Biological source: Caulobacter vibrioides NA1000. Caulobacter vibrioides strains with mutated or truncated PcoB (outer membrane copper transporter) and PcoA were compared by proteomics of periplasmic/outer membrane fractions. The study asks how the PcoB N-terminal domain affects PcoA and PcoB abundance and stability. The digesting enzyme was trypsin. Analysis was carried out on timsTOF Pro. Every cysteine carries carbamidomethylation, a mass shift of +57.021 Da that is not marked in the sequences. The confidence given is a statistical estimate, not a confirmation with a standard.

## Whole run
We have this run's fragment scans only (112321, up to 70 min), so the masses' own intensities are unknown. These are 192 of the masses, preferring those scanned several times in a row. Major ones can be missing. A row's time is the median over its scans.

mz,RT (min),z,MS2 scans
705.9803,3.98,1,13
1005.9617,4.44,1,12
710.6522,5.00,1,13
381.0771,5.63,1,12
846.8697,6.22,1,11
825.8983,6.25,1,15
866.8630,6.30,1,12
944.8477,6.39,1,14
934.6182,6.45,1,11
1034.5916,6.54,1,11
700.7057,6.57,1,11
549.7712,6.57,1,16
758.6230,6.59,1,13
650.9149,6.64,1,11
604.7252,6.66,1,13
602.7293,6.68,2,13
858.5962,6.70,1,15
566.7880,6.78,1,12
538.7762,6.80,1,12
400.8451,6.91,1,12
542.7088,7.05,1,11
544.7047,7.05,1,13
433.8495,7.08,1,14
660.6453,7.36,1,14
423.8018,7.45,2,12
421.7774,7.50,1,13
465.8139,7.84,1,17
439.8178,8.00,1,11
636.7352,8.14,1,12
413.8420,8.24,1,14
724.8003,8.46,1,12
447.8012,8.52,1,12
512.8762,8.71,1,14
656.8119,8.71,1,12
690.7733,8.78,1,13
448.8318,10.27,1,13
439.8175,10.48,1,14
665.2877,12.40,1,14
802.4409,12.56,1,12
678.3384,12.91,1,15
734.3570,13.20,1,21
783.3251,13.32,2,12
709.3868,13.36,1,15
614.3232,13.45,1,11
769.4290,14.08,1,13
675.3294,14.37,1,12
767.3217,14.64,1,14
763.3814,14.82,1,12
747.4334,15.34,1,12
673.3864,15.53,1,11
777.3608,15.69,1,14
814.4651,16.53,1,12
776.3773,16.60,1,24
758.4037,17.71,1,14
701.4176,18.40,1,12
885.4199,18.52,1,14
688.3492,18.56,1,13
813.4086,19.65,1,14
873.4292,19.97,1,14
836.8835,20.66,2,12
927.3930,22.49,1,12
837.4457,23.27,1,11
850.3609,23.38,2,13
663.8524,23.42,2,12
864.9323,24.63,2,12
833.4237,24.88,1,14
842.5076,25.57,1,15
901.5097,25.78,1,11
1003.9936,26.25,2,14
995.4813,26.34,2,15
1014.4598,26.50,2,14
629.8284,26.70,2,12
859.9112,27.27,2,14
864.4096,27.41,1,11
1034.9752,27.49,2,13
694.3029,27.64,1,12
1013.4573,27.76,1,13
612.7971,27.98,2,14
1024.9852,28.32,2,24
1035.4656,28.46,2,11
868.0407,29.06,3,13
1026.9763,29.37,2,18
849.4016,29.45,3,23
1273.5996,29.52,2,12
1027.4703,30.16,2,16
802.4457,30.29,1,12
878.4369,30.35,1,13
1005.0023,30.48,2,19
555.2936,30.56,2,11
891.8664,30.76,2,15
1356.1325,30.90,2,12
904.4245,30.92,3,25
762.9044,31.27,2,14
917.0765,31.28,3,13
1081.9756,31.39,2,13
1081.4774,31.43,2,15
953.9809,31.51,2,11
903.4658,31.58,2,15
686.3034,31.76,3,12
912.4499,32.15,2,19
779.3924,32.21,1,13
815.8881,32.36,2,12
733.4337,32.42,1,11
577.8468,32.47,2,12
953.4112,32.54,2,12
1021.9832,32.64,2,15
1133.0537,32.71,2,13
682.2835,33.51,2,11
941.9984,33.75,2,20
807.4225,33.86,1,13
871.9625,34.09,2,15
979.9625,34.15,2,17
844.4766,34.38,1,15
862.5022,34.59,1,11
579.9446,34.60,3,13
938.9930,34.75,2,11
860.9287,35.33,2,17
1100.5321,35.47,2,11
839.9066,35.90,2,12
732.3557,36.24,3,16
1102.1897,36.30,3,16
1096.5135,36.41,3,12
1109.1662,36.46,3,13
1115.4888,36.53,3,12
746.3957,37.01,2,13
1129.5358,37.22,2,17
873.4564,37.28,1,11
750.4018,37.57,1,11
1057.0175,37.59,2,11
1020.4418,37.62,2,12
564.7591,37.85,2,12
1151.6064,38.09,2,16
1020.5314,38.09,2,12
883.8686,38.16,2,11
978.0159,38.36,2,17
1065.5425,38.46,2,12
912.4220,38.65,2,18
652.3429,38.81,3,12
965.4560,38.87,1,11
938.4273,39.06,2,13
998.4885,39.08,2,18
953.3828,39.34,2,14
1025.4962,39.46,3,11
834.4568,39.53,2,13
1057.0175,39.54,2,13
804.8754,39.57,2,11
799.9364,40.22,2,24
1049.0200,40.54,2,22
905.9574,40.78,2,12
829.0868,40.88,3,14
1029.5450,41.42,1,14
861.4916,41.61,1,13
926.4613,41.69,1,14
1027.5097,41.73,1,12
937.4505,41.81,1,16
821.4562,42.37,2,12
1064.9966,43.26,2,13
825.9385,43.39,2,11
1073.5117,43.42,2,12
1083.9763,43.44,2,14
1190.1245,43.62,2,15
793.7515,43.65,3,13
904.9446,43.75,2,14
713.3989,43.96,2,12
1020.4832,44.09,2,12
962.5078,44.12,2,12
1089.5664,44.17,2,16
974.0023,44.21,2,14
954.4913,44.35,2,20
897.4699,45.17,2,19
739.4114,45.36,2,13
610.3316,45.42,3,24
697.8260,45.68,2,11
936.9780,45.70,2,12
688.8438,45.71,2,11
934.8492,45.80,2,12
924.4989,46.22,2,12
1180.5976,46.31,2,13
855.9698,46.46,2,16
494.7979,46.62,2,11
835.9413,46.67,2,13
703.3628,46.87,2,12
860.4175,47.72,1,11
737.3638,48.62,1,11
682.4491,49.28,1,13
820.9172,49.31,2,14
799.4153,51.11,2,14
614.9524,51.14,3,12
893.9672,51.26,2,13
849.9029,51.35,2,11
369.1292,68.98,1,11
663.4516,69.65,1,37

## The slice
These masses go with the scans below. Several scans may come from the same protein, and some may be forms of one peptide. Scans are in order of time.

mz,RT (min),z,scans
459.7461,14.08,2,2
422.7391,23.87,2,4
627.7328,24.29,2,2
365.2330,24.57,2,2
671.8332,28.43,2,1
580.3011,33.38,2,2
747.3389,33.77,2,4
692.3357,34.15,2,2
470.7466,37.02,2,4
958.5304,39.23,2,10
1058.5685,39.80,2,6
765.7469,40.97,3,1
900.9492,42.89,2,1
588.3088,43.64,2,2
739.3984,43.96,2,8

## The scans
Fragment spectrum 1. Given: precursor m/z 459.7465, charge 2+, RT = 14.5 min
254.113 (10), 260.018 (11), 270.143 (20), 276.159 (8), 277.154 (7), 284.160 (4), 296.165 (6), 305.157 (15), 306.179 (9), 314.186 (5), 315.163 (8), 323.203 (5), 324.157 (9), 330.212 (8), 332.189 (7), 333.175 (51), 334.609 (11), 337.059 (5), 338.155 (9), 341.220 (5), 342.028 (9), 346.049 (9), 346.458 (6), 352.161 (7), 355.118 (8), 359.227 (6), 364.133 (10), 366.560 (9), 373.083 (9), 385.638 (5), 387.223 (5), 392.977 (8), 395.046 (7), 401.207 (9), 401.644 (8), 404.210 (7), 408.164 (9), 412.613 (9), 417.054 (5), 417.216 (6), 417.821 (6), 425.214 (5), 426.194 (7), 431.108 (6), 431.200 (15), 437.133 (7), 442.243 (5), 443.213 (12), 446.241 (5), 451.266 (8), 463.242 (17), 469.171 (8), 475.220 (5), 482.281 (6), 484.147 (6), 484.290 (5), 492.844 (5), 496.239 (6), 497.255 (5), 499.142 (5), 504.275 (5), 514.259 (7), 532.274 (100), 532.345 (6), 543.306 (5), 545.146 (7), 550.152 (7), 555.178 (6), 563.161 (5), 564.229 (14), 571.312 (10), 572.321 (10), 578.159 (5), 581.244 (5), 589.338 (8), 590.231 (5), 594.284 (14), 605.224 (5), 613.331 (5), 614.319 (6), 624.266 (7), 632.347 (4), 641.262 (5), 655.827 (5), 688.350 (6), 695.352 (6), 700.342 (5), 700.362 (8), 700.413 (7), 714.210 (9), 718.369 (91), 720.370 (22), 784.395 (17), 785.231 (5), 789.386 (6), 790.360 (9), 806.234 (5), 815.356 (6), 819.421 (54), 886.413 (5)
Best hit: VTSVAGAGKE 99%
Explained peaks: 276.159 -> y(2) | 333.175 -> y(3) | 404.210 -> y(4) | 532.274 -> y(6) | 718.369 -> y(8) | 819.421 -> y(9) | 387.223 -> b(4) | 315.163 -> y(3)-H2O | 514.259 -> y(6)-H2O | 613.331 -> y(7)-H2O | 614.319 -> y(7)-NH3 | 700.362 -> y(8)-H2O | 401.207 -> y(9)-H2O^2+ | 270.143 -> b(3)-H2O | 359.227 -> a(4)

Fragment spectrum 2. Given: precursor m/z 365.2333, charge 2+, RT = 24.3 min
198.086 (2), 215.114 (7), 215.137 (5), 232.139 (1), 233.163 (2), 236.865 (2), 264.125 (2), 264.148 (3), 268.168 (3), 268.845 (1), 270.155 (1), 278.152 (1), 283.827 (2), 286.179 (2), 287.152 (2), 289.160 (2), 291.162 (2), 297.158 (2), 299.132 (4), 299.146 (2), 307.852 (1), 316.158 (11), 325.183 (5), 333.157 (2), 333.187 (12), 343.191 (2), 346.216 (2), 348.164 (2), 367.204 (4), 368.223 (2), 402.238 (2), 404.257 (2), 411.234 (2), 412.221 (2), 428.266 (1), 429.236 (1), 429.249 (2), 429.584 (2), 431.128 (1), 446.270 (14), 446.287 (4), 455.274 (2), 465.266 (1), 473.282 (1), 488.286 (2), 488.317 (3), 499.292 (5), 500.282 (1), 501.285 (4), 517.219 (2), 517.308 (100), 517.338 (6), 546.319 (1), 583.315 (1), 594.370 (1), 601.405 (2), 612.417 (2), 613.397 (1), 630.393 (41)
Best hit: VLALTGR 99%
Explained peaks: 232.139 -> y(2) | 333.187 -> y(3) | 446.270 -> y(4) | 517.308 -> y(5) | 630.393 -> y(6) | 215.114 -> y(2)-NH3 | 316.158 -> y(3)-NH3 | 499.292 -> y(5)-H2O | 500.282 -> y(5)-NH3 | 215.137 -> internal LT

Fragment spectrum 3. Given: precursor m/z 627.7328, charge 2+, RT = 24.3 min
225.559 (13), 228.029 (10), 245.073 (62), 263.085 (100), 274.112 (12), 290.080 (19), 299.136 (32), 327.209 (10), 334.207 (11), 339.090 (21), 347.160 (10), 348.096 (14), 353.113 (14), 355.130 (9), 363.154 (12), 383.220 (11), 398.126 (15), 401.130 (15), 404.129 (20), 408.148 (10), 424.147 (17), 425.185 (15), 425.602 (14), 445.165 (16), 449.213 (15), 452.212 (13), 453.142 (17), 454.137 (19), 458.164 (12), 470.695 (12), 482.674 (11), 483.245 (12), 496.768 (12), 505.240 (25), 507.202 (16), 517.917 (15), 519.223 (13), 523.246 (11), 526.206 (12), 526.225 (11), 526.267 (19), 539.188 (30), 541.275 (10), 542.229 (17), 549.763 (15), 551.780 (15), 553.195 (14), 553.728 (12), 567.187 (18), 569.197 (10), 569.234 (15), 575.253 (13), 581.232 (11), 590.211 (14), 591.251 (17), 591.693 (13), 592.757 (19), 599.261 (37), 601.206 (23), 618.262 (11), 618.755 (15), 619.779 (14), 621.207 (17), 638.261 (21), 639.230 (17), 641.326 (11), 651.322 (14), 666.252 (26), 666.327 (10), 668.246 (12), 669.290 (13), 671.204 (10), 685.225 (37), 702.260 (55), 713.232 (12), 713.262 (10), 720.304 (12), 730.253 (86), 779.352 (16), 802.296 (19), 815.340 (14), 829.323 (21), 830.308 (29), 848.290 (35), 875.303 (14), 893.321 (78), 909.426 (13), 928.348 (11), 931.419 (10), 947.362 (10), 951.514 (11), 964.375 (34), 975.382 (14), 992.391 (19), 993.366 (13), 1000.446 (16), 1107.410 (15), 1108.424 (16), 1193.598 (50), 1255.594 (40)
Best hit: YYGGCEYVDE 98%
Explained peaks: 263.085 -> y(2) | 928.348 -> y(8) | 601.206 -> b(5) | 730.253 -> b(6) | 893.321 -> b(7) | 992.391 -> b(8) | 1107.410 -> b(9) | 245.073 -> y(2)-H2O | 507.202 -> y(4)-H2O | 875.303 -> b(7)-H2O | 299.136 -> a(2) | 702.260 -> a(6) | 453.142 -> internal CEY

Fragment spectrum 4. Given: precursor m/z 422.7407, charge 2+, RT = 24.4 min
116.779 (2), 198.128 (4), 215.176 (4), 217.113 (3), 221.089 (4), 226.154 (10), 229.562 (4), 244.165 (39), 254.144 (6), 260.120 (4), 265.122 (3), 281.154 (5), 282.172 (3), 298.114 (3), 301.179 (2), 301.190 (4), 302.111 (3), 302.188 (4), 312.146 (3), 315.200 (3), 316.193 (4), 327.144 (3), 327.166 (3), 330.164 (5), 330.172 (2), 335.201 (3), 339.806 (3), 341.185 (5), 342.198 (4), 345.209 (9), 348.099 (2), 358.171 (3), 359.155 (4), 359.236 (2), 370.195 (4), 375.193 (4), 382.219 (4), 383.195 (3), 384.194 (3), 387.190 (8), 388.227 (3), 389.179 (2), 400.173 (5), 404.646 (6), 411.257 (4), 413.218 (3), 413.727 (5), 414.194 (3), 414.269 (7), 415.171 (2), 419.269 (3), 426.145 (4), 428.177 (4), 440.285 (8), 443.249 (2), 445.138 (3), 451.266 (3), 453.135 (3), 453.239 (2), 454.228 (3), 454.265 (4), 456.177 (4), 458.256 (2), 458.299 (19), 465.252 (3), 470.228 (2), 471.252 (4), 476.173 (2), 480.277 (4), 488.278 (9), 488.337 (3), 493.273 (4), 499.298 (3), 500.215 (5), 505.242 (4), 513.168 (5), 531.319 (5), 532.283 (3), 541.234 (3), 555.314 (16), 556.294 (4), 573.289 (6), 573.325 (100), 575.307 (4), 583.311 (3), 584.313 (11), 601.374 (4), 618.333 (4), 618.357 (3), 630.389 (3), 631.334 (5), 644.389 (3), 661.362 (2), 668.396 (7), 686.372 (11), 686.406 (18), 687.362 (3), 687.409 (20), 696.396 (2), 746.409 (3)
Best hit: GTIDLTPK 99%
Explained peaks: 244.165 -> y(2) | 345.209 -> y(3) | 458.299 -> y(4) | 573.325 -> y(5) | 686.406 -> y(6) | 387.190 -> b(4) | 226.154 -> y(2)-H2O | 440.285 -> y(4)-H2O | 555.314 -> y(5)-H2O | 556.294 -> y(5)-NH3 | 668.396 -> y(6)-H2O | 335.201 -> y(6)-NH3^2+ | 583.311 -> b(6)-H2O | 330.164 -> internal TID | 443.249 -> internal TIDL

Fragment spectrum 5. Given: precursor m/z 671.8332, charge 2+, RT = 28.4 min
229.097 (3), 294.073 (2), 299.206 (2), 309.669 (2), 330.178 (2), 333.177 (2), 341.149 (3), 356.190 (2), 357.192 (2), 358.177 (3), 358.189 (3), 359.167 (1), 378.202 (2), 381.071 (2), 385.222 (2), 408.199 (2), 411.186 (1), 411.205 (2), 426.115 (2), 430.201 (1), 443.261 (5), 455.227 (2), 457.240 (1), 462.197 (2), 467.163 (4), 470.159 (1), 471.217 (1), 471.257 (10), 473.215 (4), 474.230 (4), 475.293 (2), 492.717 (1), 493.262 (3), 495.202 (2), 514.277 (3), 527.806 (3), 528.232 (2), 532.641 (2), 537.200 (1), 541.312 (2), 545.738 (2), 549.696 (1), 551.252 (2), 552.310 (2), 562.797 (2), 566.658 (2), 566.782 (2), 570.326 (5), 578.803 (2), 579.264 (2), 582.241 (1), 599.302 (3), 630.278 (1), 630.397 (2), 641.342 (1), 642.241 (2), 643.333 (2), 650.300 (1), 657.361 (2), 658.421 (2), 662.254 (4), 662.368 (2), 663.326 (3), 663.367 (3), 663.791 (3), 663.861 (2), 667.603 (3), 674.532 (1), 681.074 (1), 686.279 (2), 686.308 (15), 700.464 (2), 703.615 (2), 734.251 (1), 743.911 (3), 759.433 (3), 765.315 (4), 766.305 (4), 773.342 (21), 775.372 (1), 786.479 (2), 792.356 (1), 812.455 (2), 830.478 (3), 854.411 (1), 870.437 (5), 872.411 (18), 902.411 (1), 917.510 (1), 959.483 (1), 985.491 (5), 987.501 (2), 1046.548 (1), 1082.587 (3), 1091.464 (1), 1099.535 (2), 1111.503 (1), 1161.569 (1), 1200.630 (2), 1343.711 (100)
Best hit: SGVNIVSGGTDSHL 99%
Explained peaks: 356.190 -> y(3) | 471.217 -> y(4) | 686.308 -> y(7) | 773.342 -> y(8) | 872.411 -> y(9) | 985.491 -> y(10) | 1099.535 -> y(11) | 358.177 -> b(4) | 471.257 -> b(5) | 570.326 -> b(6) | 657.361 -> b(7) | 854.411 -> y(9)-H2O | 341.149 -> b(4)-NH3 | 552.310 -> b(6)-H2O | 330.178 -> a(4) | 443.261 -> a(5) | 663.326 -> p-NH3^2+

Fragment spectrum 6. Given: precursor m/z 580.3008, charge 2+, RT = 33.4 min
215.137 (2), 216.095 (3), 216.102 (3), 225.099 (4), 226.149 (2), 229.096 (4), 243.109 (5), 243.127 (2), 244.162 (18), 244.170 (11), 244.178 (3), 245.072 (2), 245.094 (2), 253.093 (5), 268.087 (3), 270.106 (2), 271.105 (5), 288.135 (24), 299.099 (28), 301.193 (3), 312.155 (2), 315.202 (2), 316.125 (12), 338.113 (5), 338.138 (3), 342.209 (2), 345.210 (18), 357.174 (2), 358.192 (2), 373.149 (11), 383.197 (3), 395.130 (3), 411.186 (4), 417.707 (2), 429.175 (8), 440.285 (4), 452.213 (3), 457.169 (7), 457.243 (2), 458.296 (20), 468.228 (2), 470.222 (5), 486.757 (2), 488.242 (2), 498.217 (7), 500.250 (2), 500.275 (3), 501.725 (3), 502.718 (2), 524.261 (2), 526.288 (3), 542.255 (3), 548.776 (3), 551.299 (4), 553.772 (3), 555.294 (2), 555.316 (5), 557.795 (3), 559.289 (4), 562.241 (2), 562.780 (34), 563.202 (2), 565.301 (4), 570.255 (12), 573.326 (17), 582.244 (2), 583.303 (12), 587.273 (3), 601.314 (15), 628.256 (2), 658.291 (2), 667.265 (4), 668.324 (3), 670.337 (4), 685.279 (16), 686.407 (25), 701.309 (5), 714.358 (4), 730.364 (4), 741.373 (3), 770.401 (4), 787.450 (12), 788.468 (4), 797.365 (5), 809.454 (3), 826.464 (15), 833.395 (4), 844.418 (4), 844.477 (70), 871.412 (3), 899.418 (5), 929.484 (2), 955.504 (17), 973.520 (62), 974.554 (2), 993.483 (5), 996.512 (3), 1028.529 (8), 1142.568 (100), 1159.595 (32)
Compared with scan 4, this peptide measures about 315.12 Da heavier. Shared peaks include that scan's y(2), y(3), y(4), y(5) and y(6).
Best hit: WEGTIDLTPK 99%
Explained peaks: 244.162 -> y(2) | 345.210 -> y(3) | 458.296 -> y(4) | 573.326 -> y(5) | 686.407 -> y(6) | 787.450 -> y(7) | 844.477 -> y(8) | 973.520 -> y(9) | 316.125 -> b(2) | 373.149 -> b(3) | 587.273 -> b(5) | 440.285 -> y(4)-H2O | 555.316 -> y(5)-H2O | 826.464 -> y(8)-H2O | 955.504 -> y(9)-H2O | 288.135 -> a(2) | 559.289 -> a(5) | 1159.595 -> p

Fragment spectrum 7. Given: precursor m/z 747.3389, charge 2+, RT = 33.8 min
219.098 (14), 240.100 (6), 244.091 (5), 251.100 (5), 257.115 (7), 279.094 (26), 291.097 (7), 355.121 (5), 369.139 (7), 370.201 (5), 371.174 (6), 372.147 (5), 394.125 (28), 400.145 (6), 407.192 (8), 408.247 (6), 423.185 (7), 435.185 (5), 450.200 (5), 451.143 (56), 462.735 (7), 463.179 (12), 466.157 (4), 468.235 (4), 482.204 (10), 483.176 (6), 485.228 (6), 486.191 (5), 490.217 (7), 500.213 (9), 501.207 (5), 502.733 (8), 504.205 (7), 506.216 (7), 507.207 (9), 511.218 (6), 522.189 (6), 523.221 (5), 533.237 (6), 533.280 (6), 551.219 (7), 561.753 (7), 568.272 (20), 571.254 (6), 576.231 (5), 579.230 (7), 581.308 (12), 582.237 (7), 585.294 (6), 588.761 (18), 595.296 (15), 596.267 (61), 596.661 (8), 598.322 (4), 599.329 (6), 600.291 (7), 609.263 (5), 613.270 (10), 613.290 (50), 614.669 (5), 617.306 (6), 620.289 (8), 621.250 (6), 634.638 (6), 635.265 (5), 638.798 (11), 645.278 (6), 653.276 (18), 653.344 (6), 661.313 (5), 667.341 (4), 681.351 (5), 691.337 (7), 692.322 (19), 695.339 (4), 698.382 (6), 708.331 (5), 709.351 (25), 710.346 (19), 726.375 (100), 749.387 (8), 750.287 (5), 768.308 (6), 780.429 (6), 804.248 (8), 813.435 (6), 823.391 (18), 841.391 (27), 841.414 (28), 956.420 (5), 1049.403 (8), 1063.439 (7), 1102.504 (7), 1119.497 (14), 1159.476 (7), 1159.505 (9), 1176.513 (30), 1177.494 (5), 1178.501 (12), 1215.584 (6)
Best hit: QQDQLIDYDGVAE 99%
Explained peaks: 219.098 -> y(2) | 490.217 -> y(5) | 653.276 -> y(6) | 768.308 -> y(7) | 372.147 -> b(3) | 500.213 -> b(4) | 613.290 -> b(5) | 726.375 -> b(6) | 841.414 -> b(7) | 1119.497 -> b(9) | 1176.513 -> b(10) | 635.265 -> y(6)-H2O | 750.287 -> y(7)-H2O | 240.100 -> b(2)-NH3 | 355.121 -> b(3)-NH3 | 482.204 -> b(4)-H2O | 483.176 -> b(4)-NH3 | 596.267 -> b(5)-NH3 | 709.351 -> b(6)-NH3 | 823.391 -> b(7)-H2O | 1159.505 -> b(10)-NH3 | 698.382 -> a(6) | 394.125 -> internal DYD | 435.185 -> internal YDGV | 507.207 -> internal IDYD

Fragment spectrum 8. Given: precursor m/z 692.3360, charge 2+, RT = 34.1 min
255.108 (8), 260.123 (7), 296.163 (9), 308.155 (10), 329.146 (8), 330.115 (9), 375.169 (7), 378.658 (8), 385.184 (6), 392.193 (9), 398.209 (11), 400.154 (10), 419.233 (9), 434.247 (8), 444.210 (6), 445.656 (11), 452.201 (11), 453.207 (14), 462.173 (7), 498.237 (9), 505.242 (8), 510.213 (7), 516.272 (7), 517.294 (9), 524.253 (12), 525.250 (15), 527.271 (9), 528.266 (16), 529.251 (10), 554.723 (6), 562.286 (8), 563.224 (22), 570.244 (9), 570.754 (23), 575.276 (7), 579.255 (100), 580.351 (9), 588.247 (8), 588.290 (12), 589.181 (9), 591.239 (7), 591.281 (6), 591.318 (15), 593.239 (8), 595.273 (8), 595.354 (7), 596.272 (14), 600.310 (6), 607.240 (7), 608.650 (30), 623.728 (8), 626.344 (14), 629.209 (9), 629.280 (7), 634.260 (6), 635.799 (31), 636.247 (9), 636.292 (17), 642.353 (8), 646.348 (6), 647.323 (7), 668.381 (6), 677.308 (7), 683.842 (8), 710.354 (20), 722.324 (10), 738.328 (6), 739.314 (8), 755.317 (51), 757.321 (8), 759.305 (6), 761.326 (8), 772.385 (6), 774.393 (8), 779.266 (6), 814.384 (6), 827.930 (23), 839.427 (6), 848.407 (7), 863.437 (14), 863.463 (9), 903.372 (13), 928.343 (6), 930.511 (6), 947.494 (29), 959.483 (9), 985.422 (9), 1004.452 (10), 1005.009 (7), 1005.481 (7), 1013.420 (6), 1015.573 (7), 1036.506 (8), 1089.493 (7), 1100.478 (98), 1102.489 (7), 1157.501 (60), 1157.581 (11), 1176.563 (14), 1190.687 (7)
Best hit: ILGPTFCAAYDR 99%
Explained peaks: 453.207 -> y(3) | 524.253 -> y(4) | 595.273 -> y(5) | 755.317 -> y(6) | 1100.478 -> y(9) | 1157.501 -> y(10) | 579.255 -> y(10)^2+ | 635.799 -> y(11)^2+ | 985.422 -> y(8)-H2O | 570.244 -> y(10)-H2O^2+

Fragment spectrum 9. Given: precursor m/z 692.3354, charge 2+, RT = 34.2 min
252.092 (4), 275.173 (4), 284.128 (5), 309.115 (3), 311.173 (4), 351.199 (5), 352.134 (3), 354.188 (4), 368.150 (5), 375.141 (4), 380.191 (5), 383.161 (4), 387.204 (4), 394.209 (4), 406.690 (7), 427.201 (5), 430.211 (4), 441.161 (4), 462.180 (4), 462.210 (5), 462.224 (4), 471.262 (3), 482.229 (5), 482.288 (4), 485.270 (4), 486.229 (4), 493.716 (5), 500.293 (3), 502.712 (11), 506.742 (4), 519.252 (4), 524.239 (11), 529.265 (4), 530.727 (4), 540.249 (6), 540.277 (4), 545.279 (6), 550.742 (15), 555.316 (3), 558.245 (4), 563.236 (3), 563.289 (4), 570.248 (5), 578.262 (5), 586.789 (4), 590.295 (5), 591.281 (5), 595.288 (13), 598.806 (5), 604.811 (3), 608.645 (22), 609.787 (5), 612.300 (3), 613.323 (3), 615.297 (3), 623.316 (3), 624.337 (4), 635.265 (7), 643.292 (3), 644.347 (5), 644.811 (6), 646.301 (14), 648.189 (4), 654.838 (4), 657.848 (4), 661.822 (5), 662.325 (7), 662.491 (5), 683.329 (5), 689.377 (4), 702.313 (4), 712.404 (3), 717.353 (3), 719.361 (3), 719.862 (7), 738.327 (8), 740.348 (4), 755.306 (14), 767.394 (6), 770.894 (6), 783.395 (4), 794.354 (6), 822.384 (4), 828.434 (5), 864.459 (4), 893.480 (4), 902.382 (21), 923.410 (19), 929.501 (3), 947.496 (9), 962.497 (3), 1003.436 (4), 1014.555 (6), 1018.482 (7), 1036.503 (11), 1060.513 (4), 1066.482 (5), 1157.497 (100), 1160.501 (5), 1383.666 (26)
The same precursor as scan 8 and at about the same time. Recurring here: scan 8's y(5), y(6) and y(10).
Best hit: ILGPTFCAAYDR 99%
Explained peaks: 524.239 -> y(4) | 595.288 -> y(5) | 755.306 -> y(6) | 902.382 -> y(7) | 1003.436 -> y(8) | 550.742 -> y(9)^2+ | 1157.497 -> y(10) | 482.288 -> b(5) | 578.262 -> y(5)-NH3 | 570.248 -> y(10)-H2O^2+ | 683.329 -> p-H2O^2+ | 1383.666 -> p

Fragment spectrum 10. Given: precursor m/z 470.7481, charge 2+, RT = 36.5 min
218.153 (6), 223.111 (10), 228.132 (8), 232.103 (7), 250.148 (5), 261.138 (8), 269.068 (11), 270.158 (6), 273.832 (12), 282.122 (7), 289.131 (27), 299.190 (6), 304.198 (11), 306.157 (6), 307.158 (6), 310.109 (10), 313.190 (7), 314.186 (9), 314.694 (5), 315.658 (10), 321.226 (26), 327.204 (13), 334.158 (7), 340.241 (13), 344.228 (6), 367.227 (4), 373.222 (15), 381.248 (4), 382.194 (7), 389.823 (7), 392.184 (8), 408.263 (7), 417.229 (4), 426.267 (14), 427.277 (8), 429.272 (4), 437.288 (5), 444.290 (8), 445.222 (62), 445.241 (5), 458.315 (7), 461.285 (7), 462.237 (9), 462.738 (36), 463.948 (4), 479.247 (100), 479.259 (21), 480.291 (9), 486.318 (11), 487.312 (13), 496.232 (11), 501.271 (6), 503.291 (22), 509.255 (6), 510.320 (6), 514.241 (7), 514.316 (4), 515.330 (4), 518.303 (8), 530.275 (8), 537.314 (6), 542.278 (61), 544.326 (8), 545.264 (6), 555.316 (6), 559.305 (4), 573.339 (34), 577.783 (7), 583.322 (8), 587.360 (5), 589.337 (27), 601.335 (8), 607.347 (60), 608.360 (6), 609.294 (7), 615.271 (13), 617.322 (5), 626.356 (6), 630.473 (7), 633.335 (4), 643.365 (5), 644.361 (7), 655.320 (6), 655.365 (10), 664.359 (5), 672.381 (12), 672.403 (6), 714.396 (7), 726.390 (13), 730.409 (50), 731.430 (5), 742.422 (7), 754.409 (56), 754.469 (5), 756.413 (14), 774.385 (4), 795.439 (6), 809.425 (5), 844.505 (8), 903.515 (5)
Best hit: WFKPISY 95%
Explained peaks: 382.194 -> y(3) | 479.247 -> y(4) | 607.347 -> y(5) | 754.409 -> y(6) | 334.158 -> b(2) | 559.305 -> b(4) | 672.381 -> b(5) | 589.337 -> y(5)-H2O | 445.222 -> b(3)-NH3 | 542.278 -> b(4)-NH3 | 655.365 -> b(5)-NH3 | 306.157 -> a(2) | 462.237 -> p-NH3^2+ | 373.222 -> internal FKP | 426.267 -> internal KPIS

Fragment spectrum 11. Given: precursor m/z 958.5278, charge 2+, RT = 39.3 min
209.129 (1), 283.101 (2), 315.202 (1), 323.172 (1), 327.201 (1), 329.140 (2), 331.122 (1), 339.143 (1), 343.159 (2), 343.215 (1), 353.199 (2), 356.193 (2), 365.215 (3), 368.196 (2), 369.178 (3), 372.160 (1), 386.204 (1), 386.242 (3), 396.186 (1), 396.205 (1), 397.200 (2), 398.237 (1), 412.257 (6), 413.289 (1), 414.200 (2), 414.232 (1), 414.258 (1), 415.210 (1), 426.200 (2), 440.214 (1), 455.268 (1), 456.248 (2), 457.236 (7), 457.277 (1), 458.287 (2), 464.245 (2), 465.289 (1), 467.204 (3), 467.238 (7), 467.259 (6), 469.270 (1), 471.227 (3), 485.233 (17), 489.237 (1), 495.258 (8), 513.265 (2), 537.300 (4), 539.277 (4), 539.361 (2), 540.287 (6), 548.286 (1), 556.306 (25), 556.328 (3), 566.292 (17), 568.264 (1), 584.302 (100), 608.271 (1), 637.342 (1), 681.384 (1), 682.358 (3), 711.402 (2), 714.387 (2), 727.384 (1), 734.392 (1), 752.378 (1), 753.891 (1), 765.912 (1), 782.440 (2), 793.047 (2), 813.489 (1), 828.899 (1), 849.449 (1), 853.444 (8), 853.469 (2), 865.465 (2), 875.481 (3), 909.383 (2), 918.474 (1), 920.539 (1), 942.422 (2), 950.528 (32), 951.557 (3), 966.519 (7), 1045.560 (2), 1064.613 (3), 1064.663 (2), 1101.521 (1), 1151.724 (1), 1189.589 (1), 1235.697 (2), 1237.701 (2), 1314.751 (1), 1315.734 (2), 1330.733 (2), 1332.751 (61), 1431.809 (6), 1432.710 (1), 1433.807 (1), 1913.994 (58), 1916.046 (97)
Best hit: GLGDAAVPATIPAPVEAAPAK 99%
Explained peaks: 315.202 -> y(3) | 386.242 -> y(4) | 457.277 -> y(5) | 782.440 -> y(8) | 853.469 -> y(9) | 950.528 -> y(10) | 1235.697 -> y(13) | 1332.751 -> y(14) | 1431.809 -> y(15) | 343.159 -> b(4) | 414.200 -> b(5) | 485.233 -> b(6) | 584.302 -> b(7) | 853.444 -> b(10) | 966.519 -> b(11) | 1330.733 -> b(15) | 467.259 -> y(10)-NH3^2+ | 1314.751 -> y(14)-H2O | 1315.734 -> y(14)-NH3 | 396.186 -> b(5)-H2O | 566.292 -> b(7)-H2O | 734.392 -> b(9)-H2O | 1045.560 -> b(12)-H2O | 386.204 -> a(5) | 556.306 -> a(7) | 1916.046 -> p | 365.215 -> internal PAPV | 369.178 -> internal EAAP

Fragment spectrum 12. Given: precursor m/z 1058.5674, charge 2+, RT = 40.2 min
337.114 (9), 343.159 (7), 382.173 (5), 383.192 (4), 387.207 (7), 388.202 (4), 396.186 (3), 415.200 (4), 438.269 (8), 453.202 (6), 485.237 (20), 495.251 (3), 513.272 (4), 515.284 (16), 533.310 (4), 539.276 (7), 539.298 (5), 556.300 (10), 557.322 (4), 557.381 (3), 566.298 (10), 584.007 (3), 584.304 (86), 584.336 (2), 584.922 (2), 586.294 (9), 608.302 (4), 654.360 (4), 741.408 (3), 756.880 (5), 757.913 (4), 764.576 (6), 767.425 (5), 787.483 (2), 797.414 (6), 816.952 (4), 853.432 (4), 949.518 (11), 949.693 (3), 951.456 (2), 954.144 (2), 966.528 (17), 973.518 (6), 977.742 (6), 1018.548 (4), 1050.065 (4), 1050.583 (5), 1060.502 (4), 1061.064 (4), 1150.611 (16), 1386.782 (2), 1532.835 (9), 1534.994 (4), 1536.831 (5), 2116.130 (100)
Relative to scan 11, this peptide measures about 200.08 Da heavier. Shared peaks include that scan's b(4), b(6), b(7), b(10) and b(11). Moved by the same mass: scan 11's y(3) to 515.284 (y(5) here), y(10) to 1150.611 (y(12) here), y(14) to 1532.835 (y(16) here).
Best hit: GLGDAAVPATIPAPVEAAPAKAE 90%
Explained peaks: 515.284 -> y(5) | 1150.611 -> y(12) | 1532.835 -> y(16) | 973.518 -> y(21)^2+ | 343.159 -> b(4) | 485.237 -> b(6) | 584.304 -> b(7) | 853.432 -> b(10) | 966.528 -> b(11) | 949.518 -> b(21)^2+ | 757.913 -> y(16)-H2O^2+ | 396.186 -> b(5)-H2O | 566.298 -> b(7)-H2O | 1050.065 -> p-NH3^2+ | 2116.130 -> p

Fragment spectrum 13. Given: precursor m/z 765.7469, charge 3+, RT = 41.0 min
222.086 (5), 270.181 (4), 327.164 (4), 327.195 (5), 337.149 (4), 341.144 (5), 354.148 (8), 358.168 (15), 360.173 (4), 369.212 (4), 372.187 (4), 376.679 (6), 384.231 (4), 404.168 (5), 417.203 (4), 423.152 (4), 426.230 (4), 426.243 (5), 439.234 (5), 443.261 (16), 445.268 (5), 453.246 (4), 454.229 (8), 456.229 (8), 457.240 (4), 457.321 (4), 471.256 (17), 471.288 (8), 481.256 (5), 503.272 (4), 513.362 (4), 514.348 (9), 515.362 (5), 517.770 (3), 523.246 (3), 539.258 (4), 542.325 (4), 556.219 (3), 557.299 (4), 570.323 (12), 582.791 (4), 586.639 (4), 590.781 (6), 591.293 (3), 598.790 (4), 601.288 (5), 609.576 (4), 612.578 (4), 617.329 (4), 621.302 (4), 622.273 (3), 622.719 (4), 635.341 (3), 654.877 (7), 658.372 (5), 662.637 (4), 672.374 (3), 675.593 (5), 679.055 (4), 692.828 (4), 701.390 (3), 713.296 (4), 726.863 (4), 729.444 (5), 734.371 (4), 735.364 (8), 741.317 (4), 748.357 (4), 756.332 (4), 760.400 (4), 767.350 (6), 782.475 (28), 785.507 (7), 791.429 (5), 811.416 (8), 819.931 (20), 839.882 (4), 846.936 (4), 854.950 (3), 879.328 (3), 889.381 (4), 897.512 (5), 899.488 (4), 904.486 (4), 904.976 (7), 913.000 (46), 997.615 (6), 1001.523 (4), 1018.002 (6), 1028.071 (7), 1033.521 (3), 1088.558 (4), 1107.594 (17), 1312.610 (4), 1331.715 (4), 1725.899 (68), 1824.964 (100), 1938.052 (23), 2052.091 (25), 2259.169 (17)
Compared with scan 5, this peptide measures about 952.57 Da heavier. Shared peaks include that scan's b(4), b(5) and b(6). Shifted by that mass: that scan's y(8) to 1725.899 (y(16) here), y(9) to 1824.964 (y(17) here), y(10) to 1938.052 (y(18) here).
Best hit: SGVNIVSGGTDSHLMLVDLRPK 90%
Explained peaks: 654.877 -> y(11)^2+ | 791.429 -> y(14)^2+ | 819.931 -> y(15)^2+ | 1725.899 -> y(16) | 1824.964 -> y(17) | 913.000 -> y(17)^2+ | 1938.052 -> y(18) | 358.168 -> b(4) | 471.256 -> b(5) | 570.323 -> b(6) | 2052.091 -> b(20) | 811.416 -> y(15)-NH3^2+ | 854.950 -> y(16)-NH3^2+ | 904.486 -> y(17)-NH3^2+ | 341.144 -> b(4)-NH3 | 453.246 -> b(5)-H2O | 454.229 -> b(5)-NH3 | 1018.002 -> b(20)-NH3^2+ | 443.261 -> a(5)

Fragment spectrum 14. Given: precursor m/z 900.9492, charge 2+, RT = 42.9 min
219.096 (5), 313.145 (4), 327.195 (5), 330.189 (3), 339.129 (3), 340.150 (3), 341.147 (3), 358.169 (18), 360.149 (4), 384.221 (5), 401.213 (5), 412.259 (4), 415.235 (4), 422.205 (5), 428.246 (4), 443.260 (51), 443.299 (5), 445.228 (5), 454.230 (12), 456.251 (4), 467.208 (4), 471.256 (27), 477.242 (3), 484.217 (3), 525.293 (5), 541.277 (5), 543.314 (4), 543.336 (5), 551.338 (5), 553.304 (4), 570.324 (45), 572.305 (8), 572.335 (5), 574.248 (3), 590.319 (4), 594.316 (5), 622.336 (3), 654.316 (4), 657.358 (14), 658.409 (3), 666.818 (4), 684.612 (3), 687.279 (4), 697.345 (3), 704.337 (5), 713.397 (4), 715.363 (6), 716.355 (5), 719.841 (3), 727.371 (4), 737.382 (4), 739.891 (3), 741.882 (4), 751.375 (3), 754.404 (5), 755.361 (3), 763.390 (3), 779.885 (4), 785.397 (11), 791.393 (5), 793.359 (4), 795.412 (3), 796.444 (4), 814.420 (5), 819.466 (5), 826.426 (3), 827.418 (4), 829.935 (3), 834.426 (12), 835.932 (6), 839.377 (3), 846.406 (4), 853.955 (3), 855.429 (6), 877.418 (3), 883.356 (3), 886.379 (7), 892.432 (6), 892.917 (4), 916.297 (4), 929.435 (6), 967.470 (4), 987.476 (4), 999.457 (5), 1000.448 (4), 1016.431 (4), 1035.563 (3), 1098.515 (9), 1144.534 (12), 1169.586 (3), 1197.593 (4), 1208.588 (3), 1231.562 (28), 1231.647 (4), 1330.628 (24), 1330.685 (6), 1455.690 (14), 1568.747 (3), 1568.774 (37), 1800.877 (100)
Compared with scan 5, the neutral mass is about 458.23 Da heavier. The peaks in common include scan 5's b(4), b(5), b(6) and b(7). Shifted by that mass: that scan's y(3) to 814.420 (y(7) here), y(4) to 929.435 (y(8) here), y(7) to 1144.534 (y(11) here), y(8) to 1231.562 (y(12) here), y(9) to 1330.628 (y(13) here).
Best hit: SGVNIVSGGTDSHLMLVD 90%
Explained peaks: 477.242 -> y(4) | 590.319 -> y(5) | 727.371 -> y(6) | 814.420 -> y(7) | 929.435 -> y(8) | 1144.534 -> y(11) | 1231.562 -> y(12) | 1330.628 -> y(13) | 358.169 -> b(4) | 471.256 -> b(5) | 570.324 -> b(6) | 657.358 -> b(7) | 987.476 -> b(11) | 1455.690 -> b(15) | 1568.774 -> b(16) | 834.426 -> b(17)^2+ | 572.305 -> y(5)-H2O | 341.147 -> b(4)-NH3 | 454.230 -> b(5)-NH3 | 553.304 -> b(6)-NH3 | 697.345 -> b(8)-NH3 | 855.429 -> b(10)-NH3 | 654.316 -> b(14)-NH3^2+ | 719.841 -> b(15)-NH3^2+ | 443.260 -> a(5) | 892.432 -> p-NH3^2+ | 1800.877 -> p | 384.221 -> internal GVNI

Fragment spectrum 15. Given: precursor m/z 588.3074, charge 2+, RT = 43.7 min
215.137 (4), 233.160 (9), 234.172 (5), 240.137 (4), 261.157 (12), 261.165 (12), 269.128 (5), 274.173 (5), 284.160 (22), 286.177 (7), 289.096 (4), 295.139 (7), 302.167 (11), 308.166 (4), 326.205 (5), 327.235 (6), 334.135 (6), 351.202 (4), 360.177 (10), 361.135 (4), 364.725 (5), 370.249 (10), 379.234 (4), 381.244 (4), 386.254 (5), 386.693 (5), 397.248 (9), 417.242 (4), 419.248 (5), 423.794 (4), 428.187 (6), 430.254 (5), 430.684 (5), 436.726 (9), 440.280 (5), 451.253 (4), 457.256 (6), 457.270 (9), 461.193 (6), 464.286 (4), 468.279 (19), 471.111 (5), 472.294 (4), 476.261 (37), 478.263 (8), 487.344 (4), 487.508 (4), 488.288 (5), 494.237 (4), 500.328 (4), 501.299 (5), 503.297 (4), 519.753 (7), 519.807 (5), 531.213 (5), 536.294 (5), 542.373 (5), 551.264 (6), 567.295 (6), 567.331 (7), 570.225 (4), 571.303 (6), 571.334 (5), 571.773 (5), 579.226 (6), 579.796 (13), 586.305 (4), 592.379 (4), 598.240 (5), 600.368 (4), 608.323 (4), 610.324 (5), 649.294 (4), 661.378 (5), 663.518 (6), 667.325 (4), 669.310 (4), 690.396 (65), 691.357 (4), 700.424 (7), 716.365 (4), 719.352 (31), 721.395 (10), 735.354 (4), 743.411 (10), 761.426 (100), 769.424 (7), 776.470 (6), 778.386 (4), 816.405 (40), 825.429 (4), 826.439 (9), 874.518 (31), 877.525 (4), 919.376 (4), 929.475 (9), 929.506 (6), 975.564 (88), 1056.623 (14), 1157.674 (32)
Best hit: no peptide assigned

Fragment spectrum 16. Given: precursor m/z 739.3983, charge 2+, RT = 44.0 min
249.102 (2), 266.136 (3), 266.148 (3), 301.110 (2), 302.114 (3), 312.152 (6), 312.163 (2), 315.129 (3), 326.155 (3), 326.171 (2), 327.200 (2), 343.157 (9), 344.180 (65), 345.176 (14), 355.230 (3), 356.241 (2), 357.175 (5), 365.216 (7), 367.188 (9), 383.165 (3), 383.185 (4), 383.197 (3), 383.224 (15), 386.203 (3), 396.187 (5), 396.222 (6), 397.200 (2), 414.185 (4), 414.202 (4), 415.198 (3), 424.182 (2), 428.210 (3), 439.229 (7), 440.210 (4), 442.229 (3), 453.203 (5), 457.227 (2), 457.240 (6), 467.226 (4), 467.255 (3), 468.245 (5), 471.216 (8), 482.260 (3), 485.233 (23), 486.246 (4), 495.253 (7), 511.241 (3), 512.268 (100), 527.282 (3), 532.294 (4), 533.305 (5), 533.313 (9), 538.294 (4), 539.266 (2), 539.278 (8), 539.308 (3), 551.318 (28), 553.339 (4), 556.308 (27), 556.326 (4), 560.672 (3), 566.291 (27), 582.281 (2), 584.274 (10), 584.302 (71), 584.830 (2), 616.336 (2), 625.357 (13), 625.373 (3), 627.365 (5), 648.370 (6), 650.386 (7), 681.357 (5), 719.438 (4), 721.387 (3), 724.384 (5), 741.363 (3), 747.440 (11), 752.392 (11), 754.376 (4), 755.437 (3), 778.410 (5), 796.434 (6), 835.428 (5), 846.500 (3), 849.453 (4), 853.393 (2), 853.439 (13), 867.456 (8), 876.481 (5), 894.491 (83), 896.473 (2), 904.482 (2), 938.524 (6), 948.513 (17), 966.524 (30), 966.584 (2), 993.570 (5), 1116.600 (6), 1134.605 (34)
Against scan 11, the neutral mass is about 438.26 Da lighter. Shared peaks include that scan's b(4), b(5), b(6), b(7), b(10) and b(11). Moved by the same mass: that scan's y(8) to 344.180 (y(3) here), y(10) to 512.268 (y(5) here), y(14) to 894.491 (y(9) here), y(15) to 993.570 (y(10) here).
Best hit: GLGDAAVPATIPAPVE 99%
Explained peaks: 344.180 -> y(3) | 512.268 -> y(5) | 625.357 -> y(6) | 894.491 -> y(9) | 993.570 -> y(10) | 343.157 -> b(4) | 414.202 -> b(5) | 485.233 -> b(6) | 584.302 -> b(7) | 681.357 -> b(8) | 752.392 -> b(9) | 853.439 -> b(10) | 966.524 -> b(11) | 1134.605 -> b(13) | 326.171 -> y(3)-H2O | 876.481 -> y(9)-H2O | 396.187 -> b(5)-H2O | 467.226 -> b(6)-H2O | 566.291 -> b(7)-H2O | 835.428 -> b(10)-H2O | 948.513 -> b(11)-H2O | 1116.600 -> b(13)-H2O | 386.203 -> a(5) | 457.240 -> a(6) | 556.308 -> a(7) | 938.524 -> a(11) | 266.148 -> internal PAP | 315.129 -> internal GDAA | 357.175 -> internal LGDA | 365.216 -> internal PAPV | 551.318 -> internal PATIPA

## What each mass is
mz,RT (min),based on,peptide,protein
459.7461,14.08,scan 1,VTSVAGAGKE,rplU
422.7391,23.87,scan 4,GTIDLTPK,rplU
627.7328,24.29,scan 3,YYGGCEYVDE,glyA
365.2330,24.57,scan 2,VLALTGR,glyA
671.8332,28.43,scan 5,SGVNIVSGGTDSHL,glyA
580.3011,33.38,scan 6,WEGTIDLTPK,rplU
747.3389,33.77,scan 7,QQDQLIDYDGVAE,glyA
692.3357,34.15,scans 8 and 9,ILGPTFCAAYDR,glnA2
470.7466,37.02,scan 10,WFKPISY,glyA
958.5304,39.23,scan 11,GLGDAAVPATIPAPVEAAPAK,rplU
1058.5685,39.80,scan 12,GLGDAAVPATIPAPVEAAPAKAE,rplU
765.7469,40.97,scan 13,SGVNIVSGGTDSHLMLVDLRPK,glyA
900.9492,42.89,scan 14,SGVNIVSGGTDSHLMLVD,glyA
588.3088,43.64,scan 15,unassigned,-
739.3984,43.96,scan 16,GLGDAAVPATIPAPVE,rplU

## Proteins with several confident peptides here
- Scans 1, 4, 6, 11, 12 and 16: 6 peptides of Large ribosomal subunit protein bL21 (rplU, Q9ABB2). These scans cover residues 98-107, 110-119 and 128-150 of its 171 residues.
- Scans 2, 3, 5, 7, 10, 13 and 14: 7 peptides of Serine hydroxymethyltransferase (glyA, Q9A8J6). These scans cover residues 71-80, 146-152, 156-168, 311-332 and 418-424 of its 429 residues.